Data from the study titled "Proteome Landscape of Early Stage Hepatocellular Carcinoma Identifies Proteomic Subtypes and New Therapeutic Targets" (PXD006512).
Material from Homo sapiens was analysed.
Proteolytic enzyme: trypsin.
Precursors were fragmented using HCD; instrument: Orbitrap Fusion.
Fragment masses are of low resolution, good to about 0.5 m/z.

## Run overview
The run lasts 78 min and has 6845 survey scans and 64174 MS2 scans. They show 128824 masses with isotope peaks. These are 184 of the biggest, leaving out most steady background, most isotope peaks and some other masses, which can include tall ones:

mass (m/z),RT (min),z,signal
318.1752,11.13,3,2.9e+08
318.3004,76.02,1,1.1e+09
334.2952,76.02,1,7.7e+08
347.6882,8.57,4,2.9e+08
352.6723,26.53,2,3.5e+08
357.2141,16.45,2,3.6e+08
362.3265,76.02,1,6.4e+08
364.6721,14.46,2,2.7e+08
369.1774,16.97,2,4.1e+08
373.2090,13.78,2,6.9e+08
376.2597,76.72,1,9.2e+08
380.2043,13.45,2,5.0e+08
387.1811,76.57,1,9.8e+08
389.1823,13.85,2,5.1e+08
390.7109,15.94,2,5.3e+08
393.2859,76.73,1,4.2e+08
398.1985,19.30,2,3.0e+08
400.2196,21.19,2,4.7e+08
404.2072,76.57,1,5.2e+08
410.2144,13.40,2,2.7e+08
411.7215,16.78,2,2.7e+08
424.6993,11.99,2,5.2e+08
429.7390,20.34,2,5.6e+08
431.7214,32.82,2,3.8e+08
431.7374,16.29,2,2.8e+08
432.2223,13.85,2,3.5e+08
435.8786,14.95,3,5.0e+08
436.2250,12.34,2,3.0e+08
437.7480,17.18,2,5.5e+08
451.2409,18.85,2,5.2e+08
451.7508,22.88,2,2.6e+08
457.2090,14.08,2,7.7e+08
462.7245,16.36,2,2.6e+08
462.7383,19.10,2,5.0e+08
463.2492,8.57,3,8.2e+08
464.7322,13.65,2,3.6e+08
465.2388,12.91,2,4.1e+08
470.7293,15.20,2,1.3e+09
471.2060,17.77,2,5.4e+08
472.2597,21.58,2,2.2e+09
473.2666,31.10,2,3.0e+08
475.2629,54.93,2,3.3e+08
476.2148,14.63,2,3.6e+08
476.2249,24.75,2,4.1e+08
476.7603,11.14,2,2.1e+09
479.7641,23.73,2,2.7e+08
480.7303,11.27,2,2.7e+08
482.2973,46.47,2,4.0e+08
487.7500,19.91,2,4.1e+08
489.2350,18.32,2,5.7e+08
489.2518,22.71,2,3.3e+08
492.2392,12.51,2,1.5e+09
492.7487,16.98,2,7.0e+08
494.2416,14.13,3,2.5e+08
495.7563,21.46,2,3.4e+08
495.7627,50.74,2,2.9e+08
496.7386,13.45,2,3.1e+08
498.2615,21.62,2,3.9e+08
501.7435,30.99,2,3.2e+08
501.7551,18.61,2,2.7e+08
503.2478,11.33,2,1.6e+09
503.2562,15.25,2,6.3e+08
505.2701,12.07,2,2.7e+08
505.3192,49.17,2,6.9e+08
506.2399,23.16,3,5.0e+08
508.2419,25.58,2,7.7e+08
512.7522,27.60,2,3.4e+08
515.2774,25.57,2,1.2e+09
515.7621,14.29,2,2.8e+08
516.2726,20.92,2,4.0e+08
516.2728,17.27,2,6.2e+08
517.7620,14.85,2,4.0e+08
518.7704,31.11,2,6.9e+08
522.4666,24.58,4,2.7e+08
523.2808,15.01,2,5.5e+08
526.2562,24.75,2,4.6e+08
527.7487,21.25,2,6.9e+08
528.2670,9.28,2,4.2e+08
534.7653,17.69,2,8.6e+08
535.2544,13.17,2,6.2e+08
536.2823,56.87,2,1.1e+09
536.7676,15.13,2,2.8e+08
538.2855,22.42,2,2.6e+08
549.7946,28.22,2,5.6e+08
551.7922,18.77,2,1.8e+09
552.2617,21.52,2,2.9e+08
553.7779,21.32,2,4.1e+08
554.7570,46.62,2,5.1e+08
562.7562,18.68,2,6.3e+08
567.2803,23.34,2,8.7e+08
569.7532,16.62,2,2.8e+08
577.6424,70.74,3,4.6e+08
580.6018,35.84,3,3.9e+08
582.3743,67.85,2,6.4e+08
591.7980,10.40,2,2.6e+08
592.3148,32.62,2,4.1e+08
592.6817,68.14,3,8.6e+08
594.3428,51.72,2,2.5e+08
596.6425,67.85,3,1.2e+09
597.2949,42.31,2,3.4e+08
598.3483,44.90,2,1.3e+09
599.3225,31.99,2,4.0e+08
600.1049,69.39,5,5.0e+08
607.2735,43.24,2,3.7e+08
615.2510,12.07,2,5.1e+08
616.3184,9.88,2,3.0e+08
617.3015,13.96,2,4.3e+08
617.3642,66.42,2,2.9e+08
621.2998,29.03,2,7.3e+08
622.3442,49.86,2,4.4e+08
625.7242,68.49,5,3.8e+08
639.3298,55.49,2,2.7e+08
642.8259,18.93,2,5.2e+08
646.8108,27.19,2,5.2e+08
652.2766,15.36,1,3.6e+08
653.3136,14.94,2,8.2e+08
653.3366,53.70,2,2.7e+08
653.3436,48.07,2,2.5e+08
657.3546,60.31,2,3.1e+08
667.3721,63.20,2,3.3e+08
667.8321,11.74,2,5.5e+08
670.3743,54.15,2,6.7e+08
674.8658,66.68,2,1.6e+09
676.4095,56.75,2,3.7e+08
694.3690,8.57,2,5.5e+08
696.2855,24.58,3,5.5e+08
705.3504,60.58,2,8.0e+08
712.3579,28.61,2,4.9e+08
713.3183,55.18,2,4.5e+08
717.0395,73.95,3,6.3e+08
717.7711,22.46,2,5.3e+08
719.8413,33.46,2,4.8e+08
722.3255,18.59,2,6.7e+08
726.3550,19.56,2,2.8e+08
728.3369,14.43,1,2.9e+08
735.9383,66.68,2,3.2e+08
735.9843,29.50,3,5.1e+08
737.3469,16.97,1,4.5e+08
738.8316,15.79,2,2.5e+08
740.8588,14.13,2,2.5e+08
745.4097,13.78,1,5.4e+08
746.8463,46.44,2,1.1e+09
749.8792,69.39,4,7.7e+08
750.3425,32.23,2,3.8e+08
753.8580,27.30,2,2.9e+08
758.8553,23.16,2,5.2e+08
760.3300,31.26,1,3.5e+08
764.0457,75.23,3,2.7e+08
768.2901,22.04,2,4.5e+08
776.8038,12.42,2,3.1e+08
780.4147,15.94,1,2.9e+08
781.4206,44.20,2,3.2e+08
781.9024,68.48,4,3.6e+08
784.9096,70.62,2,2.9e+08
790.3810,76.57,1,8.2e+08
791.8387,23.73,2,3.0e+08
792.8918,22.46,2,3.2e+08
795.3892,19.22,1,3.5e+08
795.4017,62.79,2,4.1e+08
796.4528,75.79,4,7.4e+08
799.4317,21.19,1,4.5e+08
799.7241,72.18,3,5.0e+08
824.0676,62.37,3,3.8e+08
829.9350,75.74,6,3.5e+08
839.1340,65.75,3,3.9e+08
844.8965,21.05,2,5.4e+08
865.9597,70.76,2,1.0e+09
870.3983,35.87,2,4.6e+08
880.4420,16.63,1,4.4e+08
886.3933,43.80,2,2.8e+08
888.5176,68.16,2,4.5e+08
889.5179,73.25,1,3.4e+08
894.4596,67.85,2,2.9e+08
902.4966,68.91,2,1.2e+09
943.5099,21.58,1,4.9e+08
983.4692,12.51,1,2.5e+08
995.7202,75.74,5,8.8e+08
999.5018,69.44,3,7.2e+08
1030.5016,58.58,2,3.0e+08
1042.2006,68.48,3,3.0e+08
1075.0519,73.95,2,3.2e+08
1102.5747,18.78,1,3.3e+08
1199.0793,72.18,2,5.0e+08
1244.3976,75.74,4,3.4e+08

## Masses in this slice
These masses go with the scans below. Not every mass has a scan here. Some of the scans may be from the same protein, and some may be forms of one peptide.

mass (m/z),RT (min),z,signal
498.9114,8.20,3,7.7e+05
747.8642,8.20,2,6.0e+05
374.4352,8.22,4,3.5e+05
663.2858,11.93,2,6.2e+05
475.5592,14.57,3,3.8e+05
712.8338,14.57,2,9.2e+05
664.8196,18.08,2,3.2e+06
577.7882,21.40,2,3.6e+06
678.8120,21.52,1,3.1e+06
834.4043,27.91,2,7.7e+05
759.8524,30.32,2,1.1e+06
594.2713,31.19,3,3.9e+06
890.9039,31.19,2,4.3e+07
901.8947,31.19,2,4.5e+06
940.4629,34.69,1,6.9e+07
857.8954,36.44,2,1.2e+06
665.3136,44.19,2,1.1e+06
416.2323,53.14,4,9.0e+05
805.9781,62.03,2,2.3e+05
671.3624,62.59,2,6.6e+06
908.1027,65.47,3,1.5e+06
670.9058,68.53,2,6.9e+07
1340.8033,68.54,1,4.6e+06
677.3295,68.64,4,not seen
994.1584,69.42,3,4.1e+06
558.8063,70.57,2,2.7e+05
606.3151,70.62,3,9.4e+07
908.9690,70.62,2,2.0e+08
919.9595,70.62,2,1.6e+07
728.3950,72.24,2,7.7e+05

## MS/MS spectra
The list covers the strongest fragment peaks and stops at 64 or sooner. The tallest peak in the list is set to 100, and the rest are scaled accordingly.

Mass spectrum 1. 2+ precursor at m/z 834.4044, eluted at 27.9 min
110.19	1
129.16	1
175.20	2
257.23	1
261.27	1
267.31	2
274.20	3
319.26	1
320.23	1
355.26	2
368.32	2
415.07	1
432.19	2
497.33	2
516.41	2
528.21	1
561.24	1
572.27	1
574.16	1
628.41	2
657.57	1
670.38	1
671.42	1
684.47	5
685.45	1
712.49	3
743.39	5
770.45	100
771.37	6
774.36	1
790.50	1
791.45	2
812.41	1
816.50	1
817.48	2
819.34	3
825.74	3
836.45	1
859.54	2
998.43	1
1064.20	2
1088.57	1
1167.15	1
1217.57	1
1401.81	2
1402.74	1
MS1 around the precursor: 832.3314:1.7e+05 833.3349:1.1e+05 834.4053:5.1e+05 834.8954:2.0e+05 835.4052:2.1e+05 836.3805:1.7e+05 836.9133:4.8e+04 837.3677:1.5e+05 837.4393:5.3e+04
Fragment annotation: no ion series assigned
Top candidate: no reliable match

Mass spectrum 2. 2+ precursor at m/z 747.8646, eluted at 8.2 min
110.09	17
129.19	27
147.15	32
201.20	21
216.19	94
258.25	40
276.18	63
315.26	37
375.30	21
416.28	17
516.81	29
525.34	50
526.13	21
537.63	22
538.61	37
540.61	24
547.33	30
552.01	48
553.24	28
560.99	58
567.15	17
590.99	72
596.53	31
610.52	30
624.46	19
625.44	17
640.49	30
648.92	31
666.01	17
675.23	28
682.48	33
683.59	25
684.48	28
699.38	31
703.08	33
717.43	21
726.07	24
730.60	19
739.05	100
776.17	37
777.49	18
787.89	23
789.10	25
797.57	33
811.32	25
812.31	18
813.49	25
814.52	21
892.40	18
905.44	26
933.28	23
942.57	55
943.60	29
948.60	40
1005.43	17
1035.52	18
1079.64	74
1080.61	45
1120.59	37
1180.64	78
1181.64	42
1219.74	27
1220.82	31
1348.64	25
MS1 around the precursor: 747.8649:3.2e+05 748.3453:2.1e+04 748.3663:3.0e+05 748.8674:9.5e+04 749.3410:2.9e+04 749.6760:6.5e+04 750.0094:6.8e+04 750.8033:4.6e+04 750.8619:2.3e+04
Fragment annotation:
| m/z | ion |
|---|---|
| 147.15 | y1 |
| 276.18 | y2 |
| 375.30 | y3 |
| 547.33 | y5 |
| 684.48 | y6 |
| 813.49 | y7 |
| 942.57 | y8 |
| 1079.64 | y9 |
| 540.61 | y9^2+ |
| 1180.64 | y10 |
| 590.99 | y10^2+ |
| 640.49 | y11^2+ |
| 216.19 | b2 |
| 315.26 | b3 |
| 416.28 | b4 |
| 682.48 | b6 |
| 811.32 | b7 |
| 948.60 | b8 |
| 1120.59 | b10 |
| 560.99 | b10^2+ |
| 1219.74 | b11 |
| 610.52 | b11^2+ |
| 1348.64 | b12 |
| 129.19 | y1-18 |
| 525.34 | a5 or b9^2+ |
| 739.05 | parent-18^2+ |
| 110.09 | H immonium |
| 943.60 | y8 isotope |
| 1080.61 | y9 isotope |
| 1181.64 | y10 isotope |
Top candidate: TNVTHEEHTAVEK (99%)

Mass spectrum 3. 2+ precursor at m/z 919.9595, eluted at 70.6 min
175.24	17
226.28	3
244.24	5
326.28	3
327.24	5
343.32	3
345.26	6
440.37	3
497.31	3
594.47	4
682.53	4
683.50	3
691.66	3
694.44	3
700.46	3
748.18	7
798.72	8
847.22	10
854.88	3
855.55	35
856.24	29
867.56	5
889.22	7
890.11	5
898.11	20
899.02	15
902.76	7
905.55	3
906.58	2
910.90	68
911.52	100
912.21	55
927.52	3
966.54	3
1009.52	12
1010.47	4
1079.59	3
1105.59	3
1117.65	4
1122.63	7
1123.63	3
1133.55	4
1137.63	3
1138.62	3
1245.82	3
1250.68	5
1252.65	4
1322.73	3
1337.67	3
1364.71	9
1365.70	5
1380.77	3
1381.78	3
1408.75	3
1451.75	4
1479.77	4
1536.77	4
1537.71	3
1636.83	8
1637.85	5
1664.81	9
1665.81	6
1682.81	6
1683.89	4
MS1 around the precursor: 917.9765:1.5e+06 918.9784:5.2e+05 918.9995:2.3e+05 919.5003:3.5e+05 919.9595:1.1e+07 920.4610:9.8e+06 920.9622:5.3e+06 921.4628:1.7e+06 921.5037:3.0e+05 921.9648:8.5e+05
Fragment annotation: no ion series assigned
Top candidate: unidentified

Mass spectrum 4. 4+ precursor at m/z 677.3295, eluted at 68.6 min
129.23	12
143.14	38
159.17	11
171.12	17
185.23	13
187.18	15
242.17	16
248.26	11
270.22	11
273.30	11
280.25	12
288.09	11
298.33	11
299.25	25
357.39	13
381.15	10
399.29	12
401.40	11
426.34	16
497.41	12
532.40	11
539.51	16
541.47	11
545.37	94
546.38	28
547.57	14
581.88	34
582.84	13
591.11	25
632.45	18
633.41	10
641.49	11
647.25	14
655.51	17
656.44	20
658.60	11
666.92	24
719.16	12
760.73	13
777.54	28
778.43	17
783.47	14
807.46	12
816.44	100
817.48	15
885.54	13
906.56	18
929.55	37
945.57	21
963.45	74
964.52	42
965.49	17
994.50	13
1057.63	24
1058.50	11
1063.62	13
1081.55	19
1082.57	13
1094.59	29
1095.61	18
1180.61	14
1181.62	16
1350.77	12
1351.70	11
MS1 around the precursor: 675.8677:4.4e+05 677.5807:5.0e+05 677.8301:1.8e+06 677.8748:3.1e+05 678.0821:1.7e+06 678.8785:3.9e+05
Fragment annotation:
| m/z | ion |
|---|---|
| 248.26 | y2 |
| 545.37 | y5 |
| 273.30 | y5^2+ |
| 777.54 | y7 |
| 906.56 | y8 |
| 963.45 | y9 |
| 1094.59 | y10 |
| 171.12 | b2 |
| 299.25 | b3 |
| 497.41 | b5 |
| 994.50 | b9 |
| 541.47 | b10^2+ |
| 1180.61 | b11 |
| 591.11 | b11^2+ |
| 641.49 | b12^2+ |
| 816.44 | b8-18 |
| 1063.62 | b10-18 |
| 632.45 | b12-18^2+ |
| 143.14 | a2 |
| 1081.55 | b10 or b20^2+ |
| 546.38 | y5 isotope |
| 778.43 | y7 isotope |
| 964.52 | y9 isotope |
| 1095.61 | y10 isotope |
Top candidate: GLQVVEHAC[Carbamidomethyl]SVTSLMMGETMPSITK (99%)

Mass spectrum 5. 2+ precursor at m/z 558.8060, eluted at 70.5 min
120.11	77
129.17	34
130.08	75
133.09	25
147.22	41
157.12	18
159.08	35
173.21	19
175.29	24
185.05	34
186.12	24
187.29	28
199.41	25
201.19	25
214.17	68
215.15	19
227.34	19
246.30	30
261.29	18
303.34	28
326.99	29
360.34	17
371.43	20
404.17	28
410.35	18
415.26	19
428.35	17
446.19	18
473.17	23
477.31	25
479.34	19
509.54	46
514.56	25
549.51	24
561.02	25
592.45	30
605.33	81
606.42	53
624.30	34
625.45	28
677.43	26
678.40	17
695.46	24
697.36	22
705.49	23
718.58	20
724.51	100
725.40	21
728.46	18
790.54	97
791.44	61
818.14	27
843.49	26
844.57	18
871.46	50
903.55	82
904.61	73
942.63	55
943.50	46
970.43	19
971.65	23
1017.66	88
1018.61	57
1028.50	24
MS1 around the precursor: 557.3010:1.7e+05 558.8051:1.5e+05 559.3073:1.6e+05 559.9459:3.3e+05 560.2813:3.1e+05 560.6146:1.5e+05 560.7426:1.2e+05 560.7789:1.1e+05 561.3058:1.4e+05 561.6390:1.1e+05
Fragment annotation:
| m/z | ion |
|---|---|
| 147.22 | y1 |
| 246.30 | y2 |
| 677.43 | y5 |
| 790.54 | y6 |
| 903.55 | y7 |
| 1017.66 | y8 |
| 509.54 | y8^2+ |
| 214.17 | b2 |
| 724.51 | b6 |
| 871.46 | b7 |
| 129.17 | y1-18 |
| 843.49 | a7 |
| 120.11 | F immonium |
| 725.40 | b6 isotope |
| 791.44 | y6 isotope |
| 1018.61 | y8 isotope |
Top candidate: VNILFDFVK with a sodium ion in place of a proton (+21.982 Da) (unlocalised) (90%)

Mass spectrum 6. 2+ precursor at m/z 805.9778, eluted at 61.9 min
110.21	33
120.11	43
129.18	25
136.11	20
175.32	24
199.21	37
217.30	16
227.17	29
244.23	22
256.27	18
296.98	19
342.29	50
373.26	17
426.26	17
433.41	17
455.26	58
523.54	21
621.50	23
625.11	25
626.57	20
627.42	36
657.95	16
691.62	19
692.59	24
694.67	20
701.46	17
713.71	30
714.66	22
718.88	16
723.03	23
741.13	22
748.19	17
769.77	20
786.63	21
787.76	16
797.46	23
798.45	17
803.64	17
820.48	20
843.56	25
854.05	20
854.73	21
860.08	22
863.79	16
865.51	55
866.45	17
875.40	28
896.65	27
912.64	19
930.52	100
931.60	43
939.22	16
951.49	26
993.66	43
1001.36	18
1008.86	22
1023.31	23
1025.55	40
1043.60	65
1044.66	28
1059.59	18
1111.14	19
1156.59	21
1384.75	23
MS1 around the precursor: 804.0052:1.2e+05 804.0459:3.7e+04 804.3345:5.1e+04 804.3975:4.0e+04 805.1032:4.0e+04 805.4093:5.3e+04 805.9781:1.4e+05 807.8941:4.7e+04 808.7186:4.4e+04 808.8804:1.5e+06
Fragment annotation:
| m/z | ion |
|---|---|
| 627.42 | y5 |
| 843.56 | y7 |
| 930.52 | y8 |
| 1043.60 | y9 |
| 1156.59 | y10 |
| 1384.75 | y12 |
| 227.17 | b2 |
| 455.26 | b4 |
| 199.21 | a2 |
| 931.60 | y8 isotope |
| 1044.66 | y9 isotope |
Top candidate: IILDLISESPIK[Carbamidomethyl]GR (70%) or something unlisted (30%)

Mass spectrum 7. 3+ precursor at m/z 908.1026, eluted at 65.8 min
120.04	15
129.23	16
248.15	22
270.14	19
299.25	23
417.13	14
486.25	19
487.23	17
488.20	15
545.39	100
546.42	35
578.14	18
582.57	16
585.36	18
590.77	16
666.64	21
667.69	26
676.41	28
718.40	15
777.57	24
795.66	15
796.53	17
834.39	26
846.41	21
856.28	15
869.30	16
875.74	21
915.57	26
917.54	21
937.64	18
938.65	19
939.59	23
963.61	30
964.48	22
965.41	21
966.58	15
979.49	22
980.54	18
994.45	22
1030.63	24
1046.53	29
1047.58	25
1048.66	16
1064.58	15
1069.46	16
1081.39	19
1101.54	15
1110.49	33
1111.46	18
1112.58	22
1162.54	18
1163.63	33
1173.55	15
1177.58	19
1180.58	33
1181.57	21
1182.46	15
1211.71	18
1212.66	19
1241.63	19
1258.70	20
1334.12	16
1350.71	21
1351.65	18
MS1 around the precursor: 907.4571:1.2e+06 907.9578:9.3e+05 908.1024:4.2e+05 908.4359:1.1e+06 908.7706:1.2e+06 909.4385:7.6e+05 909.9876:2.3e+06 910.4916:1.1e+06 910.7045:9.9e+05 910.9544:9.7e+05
Compared with scan 4, the neutral mass is about 16.00 Da heavier. Recurring here: scan 4's b3, b9, b11, b11^2+, y2, y5, y7 and y9. Shifted by that mass: scan 4's y10 to 1110.49.
Fragment annotation:
| m/z | ion |
|---|---|
| 248.15 | y2 |
| 545.39 | y5 |
| 676.41 | y6 |
| 777.57 | y7 |
| 963.61 | y9 |
| 1110.49 | y10 |
| 1241.63 | y11 |
| 1212.66 | y22^2+ |
| 299.25 | b3 |
| 834.39 | b8 |
| 994.45 | b9 |
| 1081.39 | b10 |
| 1180.58 | b11 |
| 590.77 | b11^2+ |
| 1064.58 | b10-17 |
| 1162.54 | b11-18 |
| 1350.71 | b13-18 |
| 546.42 | y5 isotope |
| 964.48 | y9 isotope |
| 1111.46 | y10 isotope |
| 1351.65 | b13-18 isotope |
Top candidate: GLQVVEHAC[Carbamidomethyl]SVTSLMM[Oxidation]GETMPSITK (85%) or GLQVVEHAC[Carbamidomethyl]SVTSLM[Oxidation]MGETMPSITK (5%) or GLQVVEHAC[Carbamidomethyl]SVTSLMMGETM[Oxidation]PSITK (5%)

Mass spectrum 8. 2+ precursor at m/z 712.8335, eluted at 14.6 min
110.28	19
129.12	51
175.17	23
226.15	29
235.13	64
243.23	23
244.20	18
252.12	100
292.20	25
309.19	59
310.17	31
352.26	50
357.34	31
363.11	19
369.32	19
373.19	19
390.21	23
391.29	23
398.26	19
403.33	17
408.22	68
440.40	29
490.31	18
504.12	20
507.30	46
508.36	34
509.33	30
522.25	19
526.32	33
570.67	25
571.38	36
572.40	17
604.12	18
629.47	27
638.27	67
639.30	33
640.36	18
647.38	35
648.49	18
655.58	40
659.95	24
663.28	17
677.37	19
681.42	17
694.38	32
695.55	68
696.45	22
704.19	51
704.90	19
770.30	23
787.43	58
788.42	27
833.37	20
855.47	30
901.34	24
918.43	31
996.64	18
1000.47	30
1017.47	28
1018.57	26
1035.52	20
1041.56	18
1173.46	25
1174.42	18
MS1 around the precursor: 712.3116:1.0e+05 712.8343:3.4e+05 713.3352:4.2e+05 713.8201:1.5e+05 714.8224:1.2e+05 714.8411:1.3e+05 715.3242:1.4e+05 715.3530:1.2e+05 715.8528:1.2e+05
Fragment annotation:
| m/z | ion |
|---|---|
| 504.12 | y4 |
| 787.43 | y7 |
| 918.43 | y8 |
| 1017.47 | y9 |
| 1173.46 | y11 |
| 252.12 | b2 |
| 309.19 | b3 |
| 408.22 | b4 |
| 507.30 | b5 |
| 638.27 | b6 |
| 1035.52 | b10 |
| 373.19 | y3-17 |
| 235.13 | b2-17 |
| 292.20 | b3-17 |
| 490.31 | b5-17 |
| 833.37 | b8-17 |
| 390.21 | y3 or b4-18 |
| 704.19 | parent-18^2+ |
| 639.30 | b6 isotope |
| 788.42 | y7 isotope |
| 1174.42 | y11 isotope |
Top candidate: NHGVVMPDANKEN (99%)

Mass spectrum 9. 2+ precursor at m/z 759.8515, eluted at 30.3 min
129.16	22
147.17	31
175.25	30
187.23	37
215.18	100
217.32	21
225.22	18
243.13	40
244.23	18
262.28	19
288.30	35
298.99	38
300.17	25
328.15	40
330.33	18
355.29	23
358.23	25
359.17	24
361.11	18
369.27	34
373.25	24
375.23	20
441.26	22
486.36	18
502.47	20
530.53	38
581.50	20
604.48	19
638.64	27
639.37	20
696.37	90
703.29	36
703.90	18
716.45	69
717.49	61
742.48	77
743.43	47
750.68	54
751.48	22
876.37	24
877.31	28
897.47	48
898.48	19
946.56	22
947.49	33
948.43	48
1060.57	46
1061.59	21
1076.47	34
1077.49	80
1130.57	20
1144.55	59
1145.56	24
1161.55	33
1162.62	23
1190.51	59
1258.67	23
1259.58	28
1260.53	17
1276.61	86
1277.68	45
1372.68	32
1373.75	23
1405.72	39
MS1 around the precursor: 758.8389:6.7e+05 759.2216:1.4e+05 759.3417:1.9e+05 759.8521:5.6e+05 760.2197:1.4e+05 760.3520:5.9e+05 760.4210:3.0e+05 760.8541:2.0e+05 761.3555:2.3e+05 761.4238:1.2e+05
Fragment annotation: no ion series assigned
Top candidate: unknown

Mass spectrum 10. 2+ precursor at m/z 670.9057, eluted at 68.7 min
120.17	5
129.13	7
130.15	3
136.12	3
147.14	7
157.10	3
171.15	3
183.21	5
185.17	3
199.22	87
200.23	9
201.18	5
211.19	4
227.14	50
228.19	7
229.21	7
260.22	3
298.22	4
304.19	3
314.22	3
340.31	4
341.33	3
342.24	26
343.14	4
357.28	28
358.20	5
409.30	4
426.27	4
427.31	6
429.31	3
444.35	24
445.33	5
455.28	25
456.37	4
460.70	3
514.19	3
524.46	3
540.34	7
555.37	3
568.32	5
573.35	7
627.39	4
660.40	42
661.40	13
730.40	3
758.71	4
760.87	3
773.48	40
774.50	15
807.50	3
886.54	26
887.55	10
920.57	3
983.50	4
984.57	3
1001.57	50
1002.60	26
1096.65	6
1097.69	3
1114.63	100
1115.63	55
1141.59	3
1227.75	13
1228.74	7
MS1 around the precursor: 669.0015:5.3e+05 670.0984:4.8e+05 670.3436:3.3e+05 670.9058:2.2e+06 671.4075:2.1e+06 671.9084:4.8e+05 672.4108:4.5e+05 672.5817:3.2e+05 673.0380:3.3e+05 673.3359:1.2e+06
Fragment annotation:
| m/z | ion |
|---|---|
| 147.14 | y1 |
| 260.22 | y2 |
| 357.28 | y3 |
| 444.35 | y4 |
| 573.35 | y5 |
| 660.40 | y6 |
| 773.48 | y7 |
| 886.54 | y8 |
| 1001.57 | y9 |
| 1114.63 | y10 |
| 1227.75 | y11 |
| 227.14 | b2 |
| 340.31 | b3 |
| 455.28 | b4 |
| 568.32 | b5 |
| 129.13 | y1-18 |
| 426.27 | y4-18 |
| 555.37 | y5-18 |
| 983.50 | y9-18 |
| 1096.65 | y10-18 |
| 199.22 | a2 |
| 540.34 | a5 |
| 358.20 | y3 isotope |
| 445.33 | y4 isotope |
| 456.37 | b4 isotope |
| 661.40 | y6 isotope |
| 774.50 | y7 isotope |
| 887.55 | y8 isotope |
| 1002.60 | y9 isotope |
| 1115.63 | y10 isotope |
| 1228.74 | y11 isotope |
Top candidate: IILDLISESPIK (99%)

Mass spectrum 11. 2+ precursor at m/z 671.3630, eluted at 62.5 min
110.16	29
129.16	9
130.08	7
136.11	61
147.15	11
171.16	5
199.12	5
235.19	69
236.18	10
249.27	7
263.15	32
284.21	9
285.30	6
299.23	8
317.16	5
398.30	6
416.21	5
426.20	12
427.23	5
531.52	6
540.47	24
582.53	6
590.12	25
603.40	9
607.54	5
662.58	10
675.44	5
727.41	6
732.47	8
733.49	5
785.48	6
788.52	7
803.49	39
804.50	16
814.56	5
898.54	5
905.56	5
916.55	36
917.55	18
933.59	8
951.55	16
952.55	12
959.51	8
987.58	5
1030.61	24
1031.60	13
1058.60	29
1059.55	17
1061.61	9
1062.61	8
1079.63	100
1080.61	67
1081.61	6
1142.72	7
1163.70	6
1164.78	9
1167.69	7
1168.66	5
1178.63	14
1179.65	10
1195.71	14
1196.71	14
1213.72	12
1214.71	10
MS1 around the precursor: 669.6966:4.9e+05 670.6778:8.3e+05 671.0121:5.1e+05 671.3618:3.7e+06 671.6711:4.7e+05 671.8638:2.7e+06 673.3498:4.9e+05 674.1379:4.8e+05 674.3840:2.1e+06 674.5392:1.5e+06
Fragment annotation:
| m/z | ion |
|---|---|
| 147.15 | y1 |
| 284.21 | y2 |
| 732.47 | y6 |
| 803.49 | y7 |
| 916.55 | y8 |
| 1079.63 | y9 |
| 540.47 | y9^2+ |
| 1178.63 | y10 |
| 590.12 | y10^2+ |
| 263.15 | b2 |
| 426.20 | b3 |
| 987.58 | b8 |
| 1058.60 | b9 |
| 1195.71 | b10 |
| 129.16 | y1-18 |
| 785.48 | y7-18 |
| 898.54 | y8-18 |
| 1061.61 | y9-18 |
| 235.19 | a2 |
| 398.30 | a3 |
| 959.51 | a8 |
| 1030.61 | a9 |
| 1167.69 | a10 |
| 662.58 | parent-18^2+ |
| 110.16 | H immonium |
| 427.23 | b3 isotope |
| 804.50 | y7 isotope |
| 917.55 | y8 isotope |
| 1059.55 | b9 isotope |
| 1080.61 | y9 isotope |
| 1179.65 | y10 isotope |
Top candidate: YVYIAELLAHK, carrying a sodium ion in place of a proton (+21.982 Da) at an undetermined site (90%)

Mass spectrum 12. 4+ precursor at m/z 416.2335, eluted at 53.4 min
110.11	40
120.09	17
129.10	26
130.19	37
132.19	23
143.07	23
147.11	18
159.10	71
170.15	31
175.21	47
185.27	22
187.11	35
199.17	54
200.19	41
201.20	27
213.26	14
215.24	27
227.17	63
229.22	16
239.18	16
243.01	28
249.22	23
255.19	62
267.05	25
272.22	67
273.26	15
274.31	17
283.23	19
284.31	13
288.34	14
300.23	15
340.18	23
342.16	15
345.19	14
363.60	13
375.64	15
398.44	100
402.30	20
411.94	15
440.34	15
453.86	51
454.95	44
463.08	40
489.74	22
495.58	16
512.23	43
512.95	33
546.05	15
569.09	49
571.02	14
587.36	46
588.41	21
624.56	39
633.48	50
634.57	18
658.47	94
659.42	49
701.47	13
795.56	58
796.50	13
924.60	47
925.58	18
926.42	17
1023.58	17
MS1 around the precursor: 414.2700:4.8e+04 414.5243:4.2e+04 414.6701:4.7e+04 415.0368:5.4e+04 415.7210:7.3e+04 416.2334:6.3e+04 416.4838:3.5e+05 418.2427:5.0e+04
Fragment annotation:
| m/z | ion |
|---|---|
| 175.21 | y1 |
| 288.34 | y2 |
| 402.30 | y3 |
| 587.36 | y4 |
| 658.47 | y5 |
| 795.56 | y6 |
| 398.44 | y6^2+ |
| 924.60 | y7 |
| 463.08 | y7^2+ |
| 1023.58 | y8 |
| 512.23 | y8^2+ |
| 342.16 | y8^3+ |
| 569.09 | y9^2+ |
| 633.48 | y10^2+ |
| 300.23 | b2 |
| 272.22 | a2 |
| 411.94 | parent-18^4+ |
| 110.11 | H immonium |
| 159.10 | W immonium |
| 588.41 | y4 isotope |
| 659.42 | y5 isotope |
| 796.50 | y6 isotope |
| 925.58 | y7 isotope |
Top candidate: WLPELVEHAK[Carbamidomethyl]NLR (75%) or something unlisted (25%)

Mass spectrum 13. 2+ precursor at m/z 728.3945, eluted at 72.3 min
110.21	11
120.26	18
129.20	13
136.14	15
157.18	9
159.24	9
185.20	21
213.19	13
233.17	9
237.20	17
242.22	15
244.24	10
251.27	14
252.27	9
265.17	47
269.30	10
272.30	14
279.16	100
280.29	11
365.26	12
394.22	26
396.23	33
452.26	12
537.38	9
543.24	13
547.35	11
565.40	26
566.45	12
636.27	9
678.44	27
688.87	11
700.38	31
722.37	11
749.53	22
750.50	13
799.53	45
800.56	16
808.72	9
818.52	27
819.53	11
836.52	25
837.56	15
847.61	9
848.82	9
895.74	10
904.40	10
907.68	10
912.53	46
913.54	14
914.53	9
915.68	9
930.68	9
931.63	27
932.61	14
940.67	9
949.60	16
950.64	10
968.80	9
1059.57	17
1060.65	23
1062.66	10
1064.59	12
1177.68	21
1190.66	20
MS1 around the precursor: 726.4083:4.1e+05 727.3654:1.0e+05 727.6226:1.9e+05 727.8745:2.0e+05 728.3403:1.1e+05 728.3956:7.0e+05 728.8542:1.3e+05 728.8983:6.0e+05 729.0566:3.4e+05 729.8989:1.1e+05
Fragment annotation:
| m/z | ion |
|---|---|
| 279.16 | y2 |
| 394.22 | y3 |
| 251.27 | b2 |
| 365.26 | b3 |
| 452.26 | b4 |
| 565.40 | b5 |
| 678.44 | b6 |
| 749.53 | b7 |
| 836.52 | b8 |
| 949.60 | b9 |
| 1062.66 | b10 |
| 1177.68 | b11 |
| 233.17 | b2-18 |
| 547.35 | b5-18 |
| 818.52 | b8-18 |
| 931.63 | b9-18 |
| 537.38 | a5 |
| 110.21 | H immonium |
| 136.14 | Y immonium |
| 566.45 | b5 isotope |
| 750.50 | b7 isotope |
| 837.56 | b8 isotope |
| 950.64 | b9 isotope |
Top candidate: LHNSLIASILDPY (99%)

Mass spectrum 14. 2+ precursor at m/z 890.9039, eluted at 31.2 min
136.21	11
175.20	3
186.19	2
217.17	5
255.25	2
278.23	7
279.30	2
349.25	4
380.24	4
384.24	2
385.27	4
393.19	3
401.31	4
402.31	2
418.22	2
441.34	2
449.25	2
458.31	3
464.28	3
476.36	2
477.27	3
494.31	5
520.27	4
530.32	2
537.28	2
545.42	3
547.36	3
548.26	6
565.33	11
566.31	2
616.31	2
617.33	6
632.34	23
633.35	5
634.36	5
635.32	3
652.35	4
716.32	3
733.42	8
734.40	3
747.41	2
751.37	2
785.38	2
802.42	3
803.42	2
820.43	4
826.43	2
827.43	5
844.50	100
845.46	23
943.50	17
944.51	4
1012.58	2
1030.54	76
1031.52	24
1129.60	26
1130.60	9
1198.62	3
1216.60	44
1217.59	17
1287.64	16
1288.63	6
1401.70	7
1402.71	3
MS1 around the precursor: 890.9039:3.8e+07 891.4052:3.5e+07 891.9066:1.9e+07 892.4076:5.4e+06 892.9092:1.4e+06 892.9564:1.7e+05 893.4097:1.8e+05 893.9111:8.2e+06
Fragment annotation:
| m/z | ion |
|---|---|
| 175.20 | y1 |
| 401.31 | y3 |
| 458.31 | y4 |
| 545.42 | y5 |
| 632.34 | y6 |
| 747.41 | y7 |
| 844.50 | y8 |
| 943.50 | y9 |
| 1030.54 | y10 |
| 1129.60 | y11 |
| 1216.60 | y12 |
| 1287.64 | y13 |
| 1401.70 | y14 |
| 217.17 | b2 |
| 380.24 | b3 |
| 494.31 | b4 |
| 565.33 | b5 |
| 652.35 | b6 |
| 751.37 | b7 |
| 384.24 | y3-17 |
| 441.34 | y4-17 |
| 826.43 | y8-18 |
| 827.43 | y8-17 |
| 1012.58 | y10-18 |
| 1198.62 | y12-18 |
| 477.27 | b4-17 |
| 547.36 | b5-18 |
| 548.26 | b5-17 |
| 733.42 | b7-18 |
| 820.43 | b8-18 |
| 537.28 | a5 |
| 136.21 | Y immonium |
| 566.31 | b5 isotope |
| 633.35 | y6 isotope |
| 845.46 | y8 isotope |
| 944.51 | y9 isotope |
| 1031.52 | y10 isotope |
| 1130.60 | y11 isotope |
| 1217.59 | y12 isotope |
| 1288.63 | y13 isotope |
| 1402.71 | y14 isotope |
Top candidate: TDYNASVSVPDSSGPER (99%)

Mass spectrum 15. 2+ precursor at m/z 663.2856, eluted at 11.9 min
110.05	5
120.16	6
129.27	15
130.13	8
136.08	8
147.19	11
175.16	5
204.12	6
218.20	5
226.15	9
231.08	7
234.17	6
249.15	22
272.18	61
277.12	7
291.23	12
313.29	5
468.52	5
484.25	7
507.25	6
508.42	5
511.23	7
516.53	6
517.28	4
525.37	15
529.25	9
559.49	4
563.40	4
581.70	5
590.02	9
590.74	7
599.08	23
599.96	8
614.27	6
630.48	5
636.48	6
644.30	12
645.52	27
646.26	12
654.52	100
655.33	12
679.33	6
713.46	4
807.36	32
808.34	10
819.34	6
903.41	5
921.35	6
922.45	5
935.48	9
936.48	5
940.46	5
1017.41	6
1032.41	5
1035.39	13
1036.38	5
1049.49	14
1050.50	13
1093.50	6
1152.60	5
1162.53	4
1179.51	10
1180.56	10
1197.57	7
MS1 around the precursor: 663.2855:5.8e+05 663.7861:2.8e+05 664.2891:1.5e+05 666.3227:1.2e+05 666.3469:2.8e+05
Fragment annotation:
| m/z | ion |
|---|---|
| 147.19 | y1 |
| 234.17 | y2 |
| 291.23 | y3 |
| 529.25 | y5 |
| 644.30 | y6 |
| 807.36 | y7 |
| 935.48 | y8 |
| 1049.49 | y9 |
| 525.37 | y9^2+ |
| 599.08 | y10^2+ |
| 277.12 | b2 |
| 1035.39 | b8 |
| 1179.51 | b10 |
| 511.23 | y5-18 |
| 1032.41 | y9-17 |
| 1017.41 | b8-18 |
| 1162.53 | b10-17 |
| 249.15 | a2 |
| 654.52 | parent-18^2+ |
| 120.16 | F immonium |
| 136.08 | Y immonium |
| 808.34 | y7 isotope |
| 936.48 | y8 isotope |
| 1036.38 | b8 isotope |
Top candidate: EFNKYDTDGSK and a sodium ion in place of a proton (+21.982 Da), position not fixed by the fragments (90%)

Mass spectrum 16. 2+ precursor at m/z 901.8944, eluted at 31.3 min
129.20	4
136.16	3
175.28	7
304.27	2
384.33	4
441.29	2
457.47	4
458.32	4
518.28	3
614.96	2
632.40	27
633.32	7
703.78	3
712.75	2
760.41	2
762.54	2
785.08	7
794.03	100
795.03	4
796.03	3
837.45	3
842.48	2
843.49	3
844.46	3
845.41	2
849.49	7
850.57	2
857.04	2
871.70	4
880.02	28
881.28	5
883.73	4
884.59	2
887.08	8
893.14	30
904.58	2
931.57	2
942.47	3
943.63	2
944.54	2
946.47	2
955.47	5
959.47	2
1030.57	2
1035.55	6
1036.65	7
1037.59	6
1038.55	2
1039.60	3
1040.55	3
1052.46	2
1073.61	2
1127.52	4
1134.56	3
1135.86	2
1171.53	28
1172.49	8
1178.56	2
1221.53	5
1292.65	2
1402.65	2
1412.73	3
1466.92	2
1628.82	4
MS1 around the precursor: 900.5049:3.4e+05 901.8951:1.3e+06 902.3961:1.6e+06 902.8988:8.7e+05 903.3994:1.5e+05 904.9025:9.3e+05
Fragment annotation: no ion series assigned
Top candidate: none found

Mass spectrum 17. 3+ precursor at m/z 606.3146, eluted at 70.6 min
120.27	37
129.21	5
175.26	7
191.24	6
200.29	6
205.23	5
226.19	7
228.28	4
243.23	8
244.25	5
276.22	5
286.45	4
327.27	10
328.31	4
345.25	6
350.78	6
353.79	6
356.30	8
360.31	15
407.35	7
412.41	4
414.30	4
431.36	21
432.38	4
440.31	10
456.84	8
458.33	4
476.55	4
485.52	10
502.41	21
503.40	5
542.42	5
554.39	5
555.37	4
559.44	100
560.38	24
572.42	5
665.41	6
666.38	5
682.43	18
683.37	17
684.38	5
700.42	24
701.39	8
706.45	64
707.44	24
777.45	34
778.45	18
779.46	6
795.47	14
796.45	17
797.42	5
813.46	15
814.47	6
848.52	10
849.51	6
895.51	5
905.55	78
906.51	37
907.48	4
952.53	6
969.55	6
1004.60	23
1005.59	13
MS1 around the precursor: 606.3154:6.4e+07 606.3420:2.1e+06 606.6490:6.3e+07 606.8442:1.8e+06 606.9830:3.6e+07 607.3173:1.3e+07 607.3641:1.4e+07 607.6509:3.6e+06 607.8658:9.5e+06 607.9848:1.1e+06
Fragment annotation:
| m/z | ion |
|---|---|
| 175.26 | y1 |
| 360.31 | y3 |
| 431.36 | y4 |
| 502.41 | y5 |
| 706.45 | y7 |
| 353.79 | y7^2+ |
| 777.45 | y8 |
| 848.52 | y9 |
| 905.55 | y10 |
| 1004.60 | y11 |
| 345.25 | b3 |
| 458.33 | b4 |
| 572.42 | b5 |
| 700.42 | b6 |
| 813.46 | b7 |
| 456.84 | b8^2+ |
| 969.55 | b9 |
| 485.52 | b9^2+ |
| 414.30 | y4-17 |
| 542.42 | y6-17 |
| 226.19 | b2-18 |
| 327.27 | b3-18 |
| 440.31 | b4-18 |
| 554.39 | b5-18 |
| 682.43 | b6-18 |
| 795.47 | b7-18 |
| 796.45 | b7-17 |
| 895.51 | b8-17 |
| 952.53 | b9-17 |
| 559.44 | y6 or y12^2+ |
| 120.27 | F immonium |
| 432.38 | y4 isotope |
| 503.40 | y5 isotope |
| 701.39 | b6 isotope |
| 707.44 | y7 isotope |
| 778.45 | y8 isotope |
| 797.42 | b7-17 isotope |
| 814.47 | b7 isotope |
| 849.51 | y9 isotope |
| 906.51 | y10 isotope |
| 1005.59 | y11 isotope |
Top candidate: ENTLNQLVGAAFGAAGQR (99%)

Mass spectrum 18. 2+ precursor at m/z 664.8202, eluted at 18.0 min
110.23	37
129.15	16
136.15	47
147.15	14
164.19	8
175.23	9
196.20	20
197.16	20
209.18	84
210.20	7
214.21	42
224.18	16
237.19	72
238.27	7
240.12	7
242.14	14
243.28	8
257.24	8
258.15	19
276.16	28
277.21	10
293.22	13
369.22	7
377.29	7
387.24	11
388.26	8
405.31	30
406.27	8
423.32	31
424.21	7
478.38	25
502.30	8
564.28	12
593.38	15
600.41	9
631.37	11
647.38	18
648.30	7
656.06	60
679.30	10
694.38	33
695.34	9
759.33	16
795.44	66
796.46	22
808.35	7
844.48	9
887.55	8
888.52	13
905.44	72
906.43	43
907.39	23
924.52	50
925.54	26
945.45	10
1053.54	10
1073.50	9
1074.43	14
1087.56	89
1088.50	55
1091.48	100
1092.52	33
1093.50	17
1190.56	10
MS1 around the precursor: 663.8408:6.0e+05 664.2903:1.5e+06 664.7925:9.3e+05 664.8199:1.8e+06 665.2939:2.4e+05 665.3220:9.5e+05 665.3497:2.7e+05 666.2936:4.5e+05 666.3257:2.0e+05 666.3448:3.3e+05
Fragment annotation:
| m/z | ion |
|---|---|
| 175.23 | y1 |
| 276.16 | y2 |
| 478.38 | y4 |
| 593.38 | y5 |
| 694.38 | y6 |
| 795.44 | y7 |
| 924.52 | y8 |
| 1087.56 | y9 |
| 242.14 | b2 |
| 405.31 | b3 |
| 1053.54 | b9 |
| 258.15 | y2-18 |
| 224.18 | b2-18 |
| 387.24 | b3-18 |
| 214.21 | a2 |
| 656.06 | parent-18^2+ |
| 136.15 | Y immonium |
| 406.27 | b3 isotope |
| 695.34 | y6 isotope |
| 796.46 | y7 isotope |
| 925.54 | y8 isotope |
| 1088.50 | y9 isotope |
Top candidate: QLYETTDTTTR (99%)

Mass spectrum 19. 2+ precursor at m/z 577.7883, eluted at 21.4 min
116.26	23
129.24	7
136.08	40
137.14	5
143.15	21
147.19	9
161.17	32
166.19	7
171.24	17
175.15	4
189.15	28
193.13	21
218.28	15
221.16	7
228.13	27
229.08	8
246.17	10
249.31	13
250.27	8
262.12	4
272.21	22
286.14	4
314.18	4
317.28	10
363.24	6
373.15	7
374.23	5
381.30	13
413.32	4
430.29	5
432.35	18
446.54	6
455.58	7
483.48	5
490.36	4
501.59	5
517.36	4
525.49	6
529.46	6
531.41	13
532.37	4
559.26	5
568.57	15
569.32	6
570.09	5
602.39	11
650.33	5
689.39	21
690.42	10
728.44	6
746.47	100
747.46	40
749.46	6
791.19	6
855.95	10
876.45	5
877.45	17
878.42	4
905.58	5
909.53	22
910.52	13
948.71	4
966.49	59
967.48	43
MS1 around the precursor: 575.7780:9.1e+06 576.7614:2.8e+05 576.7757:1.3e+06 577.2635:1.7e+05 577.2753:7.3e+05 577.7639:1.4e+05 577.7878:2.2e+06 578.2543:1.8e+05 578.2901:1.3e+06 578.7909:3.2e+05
Fragment annotation:
| m/z | ion |
|---|---|
| 147.19 | y1 |
| 317.28 | y3 |
| 432.35 | y4 |
| 909.53 | y8 |
| 966.49 | y9 |
| 189.15 | b2 |
| 129.24 | y1-18 |
| 171.24 | b2-18 |
| 228.13 | b3-18 |
| 161.17 | a2 |
| 218.28 | a3 |
| 246.17 | b3 or y2 |
| 910.52 | y8 isotope |
| 967.48 | y9 isotope |
Top candidate: STGNLLDDAVK + a sodium ion in place of a proton (+21.982 Da) (site open) (90%)

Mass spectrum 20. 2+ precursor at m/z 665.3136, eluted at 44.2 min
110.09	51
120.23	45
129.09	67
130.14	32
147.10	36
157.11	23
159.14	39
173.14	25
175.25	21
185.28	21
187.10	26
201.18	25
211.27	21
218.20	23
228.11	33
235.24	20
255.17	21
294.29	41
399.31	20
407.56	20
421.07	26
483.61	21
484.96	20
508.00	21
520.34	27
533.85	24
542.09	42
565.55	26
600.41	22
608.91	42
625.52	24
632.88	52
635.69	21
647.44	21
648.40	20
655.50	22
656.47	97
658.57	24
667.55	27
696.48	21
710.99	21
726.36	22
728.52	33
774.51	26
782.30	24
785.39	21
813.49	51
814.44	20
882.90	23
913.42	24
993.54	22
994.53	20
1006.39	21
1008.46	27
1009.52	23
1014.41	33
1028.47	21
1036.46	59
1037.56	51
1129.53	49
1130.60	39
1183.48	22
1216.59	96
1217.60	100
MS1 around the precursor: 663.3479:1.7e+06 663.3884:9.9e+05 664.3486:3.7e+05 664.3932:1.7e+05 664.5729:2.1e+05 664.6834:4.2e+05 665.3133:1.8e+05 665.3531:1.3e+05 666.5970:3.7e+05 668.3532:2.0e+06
Fragment annotation:
| m/z | ion |
|---|---|
| 147.10 | y1 |
| 294.29 | y2 |
| 542.09 | y4 |
| 655.50 | y5 |
| 913.42 | y7 |
| 1014.41 | y8 |
| 508.00 | y8^2+ |
| 1129.53 | y9 |
| 565.55 | y9^2+ |
| 1216.59 | y10 |
| 608.91 | y10^2+ |
| 201.18 | b2 |
| 1036.46 | b9 |
| 1183.48 | b10 |
| 129.09 | y1-18 |
| 173.14 | a2 |
| 1008.46 | a9 |
| 656.47 | parent-18^2+ |
| 120.23 | F immonium |
| 1130.60 | y9 isotope |
Top candidate: ISDTEELPEFK, carrying a sodium ion in place of a proton (+21.982 Da) at an undetermined site (90%)

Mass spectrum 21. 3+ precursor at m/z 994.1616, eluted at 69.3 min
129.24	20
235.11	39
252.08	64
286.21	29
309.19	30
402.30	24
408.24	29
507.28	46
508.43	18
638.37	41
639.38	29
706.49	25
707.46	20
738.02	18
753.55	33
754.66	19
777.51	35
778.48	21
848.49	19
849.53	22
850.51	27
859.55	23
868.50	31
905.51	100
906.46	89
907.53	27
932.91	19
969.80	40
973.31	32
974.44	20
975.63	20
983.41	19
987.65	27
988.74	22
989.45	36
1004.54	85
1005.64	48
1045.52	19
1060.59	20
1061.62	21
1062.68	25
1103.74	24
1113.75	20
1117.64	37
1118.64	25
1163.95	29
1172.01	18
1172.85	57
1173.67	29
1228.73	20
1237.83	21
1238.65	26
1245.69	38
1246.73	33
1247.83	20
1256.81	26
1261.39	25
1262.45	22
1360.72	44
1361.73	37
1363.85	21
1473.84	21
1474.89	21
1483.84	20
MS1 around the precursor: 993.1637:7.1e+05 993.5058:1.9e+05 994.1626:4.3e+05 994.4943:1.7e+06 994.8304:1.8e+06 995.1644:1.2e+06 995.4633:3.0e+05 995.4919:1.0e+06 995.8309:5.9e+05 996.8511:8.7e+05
Compared with scan 17, the neutral mass is about 1163.54 Da heavier. The peaks in common include that scan's y7, y8, y9, y10 and y11.
Fragment annotation:
| m/z | ion |
|---|---|
| 706.49 | y7 |
| 777.51 | y8 |
| 848.49 | y9 |
| 905.51 | y10 |
| 1004.54 | y11 |
| 1117.64 | y12 |
| 1245.69 | y13 |
| 1360.72 | y14 |
| 1473.84 | y15 |
| 973.31 | y19^2+ |
| 1172.01 | y23^2+ |
| 1237.83 | y24^2+ |
| 252.08 | b2 |
| 309.19 | b3 |
| 408.24 | b4 |
| 507.28 | b5 |
| 638.37 | b6 |
| 850.51 | b8 |
| 868.50 | b16^2+ |
| 932.91 | b17^2+ |
| 989.45 | b18^2+ |
| 286.21 | y2-17 |
| 235.11 | b2-17 |
| 859.55 | b16-18^2+ |
| 1228.73 | y24-18^2+ or y13-17 |
| 508.43 | b5 isotope |
| 778.48 | y8 isotope |
| 1005.64 | y11 isotope |
| 1118.64 | y12 isotope |
| 1246.73 | y13 isotope |
| 1361.73 | y14 isotope |
| 1474.89 | y15 isotope |
Top candidate: NHGVVMPDANKENTLN[Deamidated]QLVGAAFGAAGQR (85%) or NHGVVMPDANKEN[Deamidated]TLNQLVGAAFGAAGQR (5%)

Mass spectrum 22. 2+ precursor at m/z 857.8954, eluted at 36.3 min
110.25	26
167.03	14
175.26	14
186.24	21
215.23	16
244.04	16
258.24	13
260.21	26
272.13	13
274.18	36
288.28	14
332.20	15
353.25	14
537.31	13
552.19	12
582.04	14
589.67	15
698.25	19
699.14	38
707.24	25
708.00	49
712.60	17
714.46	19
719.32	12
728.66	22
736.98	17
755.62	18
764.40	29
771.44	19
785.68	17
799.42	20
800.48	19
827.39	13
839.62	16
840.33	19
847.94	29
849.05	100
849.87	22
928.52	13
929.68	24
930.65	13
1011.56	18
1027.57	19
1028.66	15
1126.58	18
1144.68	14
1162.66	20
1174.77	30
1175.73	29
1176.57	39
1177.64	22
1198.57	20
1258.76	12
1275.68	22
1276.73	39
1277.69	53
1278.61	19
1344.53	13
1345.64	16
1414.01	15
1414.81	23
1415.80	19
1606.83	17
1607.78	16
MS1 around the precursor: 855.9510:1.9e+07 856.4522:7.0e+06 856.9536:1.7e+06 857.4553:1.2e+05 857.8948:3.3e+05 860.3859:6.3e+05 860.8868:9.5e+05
Fragment annotation: no ion series assigned
Top candidate: none found

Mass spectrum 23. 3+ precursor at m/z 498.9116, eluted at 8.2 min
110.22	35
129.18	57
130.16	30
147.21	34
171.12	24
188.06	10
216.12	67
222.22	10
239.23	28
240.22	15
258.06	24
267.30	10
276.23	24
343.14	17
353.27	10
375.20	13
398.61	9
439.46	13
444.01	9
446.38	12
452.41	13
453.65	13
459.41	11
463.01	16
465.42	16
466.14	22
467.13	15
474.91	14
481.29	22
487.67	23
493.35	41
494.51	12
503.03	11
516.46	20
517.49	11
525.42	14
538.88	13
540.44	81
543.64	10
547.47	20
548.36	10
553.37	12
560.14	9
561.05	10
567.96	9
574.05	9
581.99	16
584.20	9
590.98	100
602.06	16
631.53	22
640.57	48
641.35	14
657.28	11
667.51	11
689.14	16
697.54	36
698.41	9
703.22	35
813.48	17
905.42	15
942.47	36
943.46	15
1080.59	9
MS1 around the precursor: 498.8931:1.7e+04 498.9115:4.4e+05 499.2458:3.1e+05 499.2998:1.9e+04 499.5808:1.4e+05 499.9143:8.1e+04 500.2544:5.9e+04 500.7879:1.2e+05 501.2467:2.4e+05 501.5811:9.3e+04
The same neutral mass as scan 2, in a different charge state and at about the same time. Recurring here: scan 2's y2, y3, y5, y7, y8, y9^2+, y10^2+ and y11^2+.
Fragment annotation:
| m/z | ion |
|---|---|
| 147.21 | y1 |
| 276.23 | y2 |
| 375.20 | y3 |
| 446.38 | y4 |
| 547.47 | y5 |
| 813.48 | y7 |
| 942.47 | y8 |
| 540.44 | y9^2+ |
| 590.98 | y10^2+ |
| 640.57 | y11^2+ |
| 697.54 | y12^2+ |
| 216.12 | b2 |
| 553.37 | b5 |
| 474.91 | b8^2+ |
| 525.42 | b9^2+ |
| 561.05 | b10^2+ |
| 129.18 | y1-18 |
| 516.46 | b9-18^2+ |
| 493.35 | parent-18^3+ |
| 110.22 | H immonium |
| 943.46 | y8 isotope |
Top candidate: TNVTHEEHTAVEK (99%)

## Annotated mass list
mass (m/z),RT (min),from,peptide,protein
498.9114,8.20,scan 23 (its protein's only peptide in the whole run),TNVTHEEHTAVEK,CHN2 (rests on one peptide)
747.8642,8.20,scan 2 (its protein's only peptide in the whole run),TNVTHEEHTAVEK,CHN2 (rests on one peptide)
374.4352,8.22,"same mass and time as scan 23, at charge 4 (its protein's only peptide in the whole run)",TNVTHEEHTAVEK,CHN2 (rests on one peptide)
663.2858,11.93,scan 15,EFNKYDTDGSK with a sodium ion in place of a proton (+21.982 Da); the site is not settled,ACTR3
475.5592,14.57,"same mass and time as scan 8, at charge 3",NHGVVMPDANKEN,ALDH6A1
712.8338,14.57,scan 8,NHGVVMPDANKEN,ALDH6A1
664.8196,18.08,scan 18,QLYETTDTTTR,XPO7
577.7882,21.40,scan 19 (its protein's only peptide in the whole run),"STGNLLDDAVK, carrying a sodium ion in place of a proton (+21.982 Da) at an undetermined site",GAS2 (rests on one peptide)
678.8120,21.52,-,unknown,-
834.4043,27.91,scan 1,unknown,-
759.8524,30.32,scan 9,unknown,-
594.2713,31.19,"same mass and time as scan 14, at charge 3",TDYNASVSVPDSSGPER,HNRNPK
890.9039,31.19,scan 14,TDYNASVSVPDSSGPER,HNRNPK
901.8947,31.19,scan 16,unknown,-
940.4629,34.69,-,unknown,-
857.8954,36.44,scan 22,unknown,-
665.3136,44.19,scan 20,ISDTEELPEFK with a sodium ion in place of a proton (+21.982 Da); the site is not settled,PHKB
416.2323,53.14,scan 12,WLPELVEHAK[Carbamidomethyl]NLR (uncertain),"ALDH6A1, if the peptide is right"
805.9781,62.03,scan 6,IILDLISESPIK[Carbamidomethyl]GR (uncertain),"HNRNPK, if the peptide is right"
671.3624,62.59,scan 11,YVYIAELLAHK with a sodium ion in place of a proton (+21.982 Da); the site is not settled,PON1
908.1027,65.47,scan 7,GLQVVEHAC[Carbamidomethyl]SVTSLMM[Oxidation]GETMPSITK (site uncertain),ALDH6A1
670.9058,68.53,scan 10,IILDLISESPIK,HNRNPK
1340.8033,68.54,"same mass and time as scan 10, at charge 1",IILDLISESPIK,HNRNPK
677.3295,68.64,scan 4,GLQVVEHAC[Carbamidomethyl]SVTSLMMGETMPSITK,ALDH6A1
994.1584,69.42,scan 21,NHGVVMPDANKENTLN[Deamidated]QLVGAAFGAAGQR (site uncertain),ALDH6A1
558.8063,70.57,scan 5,"VNILFDFVK plus a sodium ion in place of a proton (+21.982 Da), site not determined",EIF5
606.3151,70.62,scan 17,ENTLNQLVGAAFGAAGQR,ALDH6A1
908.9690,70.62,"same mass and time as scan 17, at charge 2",ENTLNQLVGAAFGAAGQR,ALDH6A1
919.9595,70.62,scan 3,unknown,-
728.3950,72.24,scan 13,LHNSLIASILDPY,MRC1

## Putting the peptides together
- Scans 4, 7, 8, 17 and 21: 4 peptides of Methylmalonate-semialdehyde/malonate-semialdehyde dehydrogenase [acylating], mitochondrial (ALDH6A1, Q02252). These scans cover residues 141-165 and 288-316 of its 535 residues. Scan 12 may belong here too.
- Scans 10 and 14: 2 peptides of Heterogeneous nuclear ribonucleoprotein K (HNRNPK, P61978). These scans cover residues 70-86 and 208-219 of its 463 residues. Scan 6 may belong here too.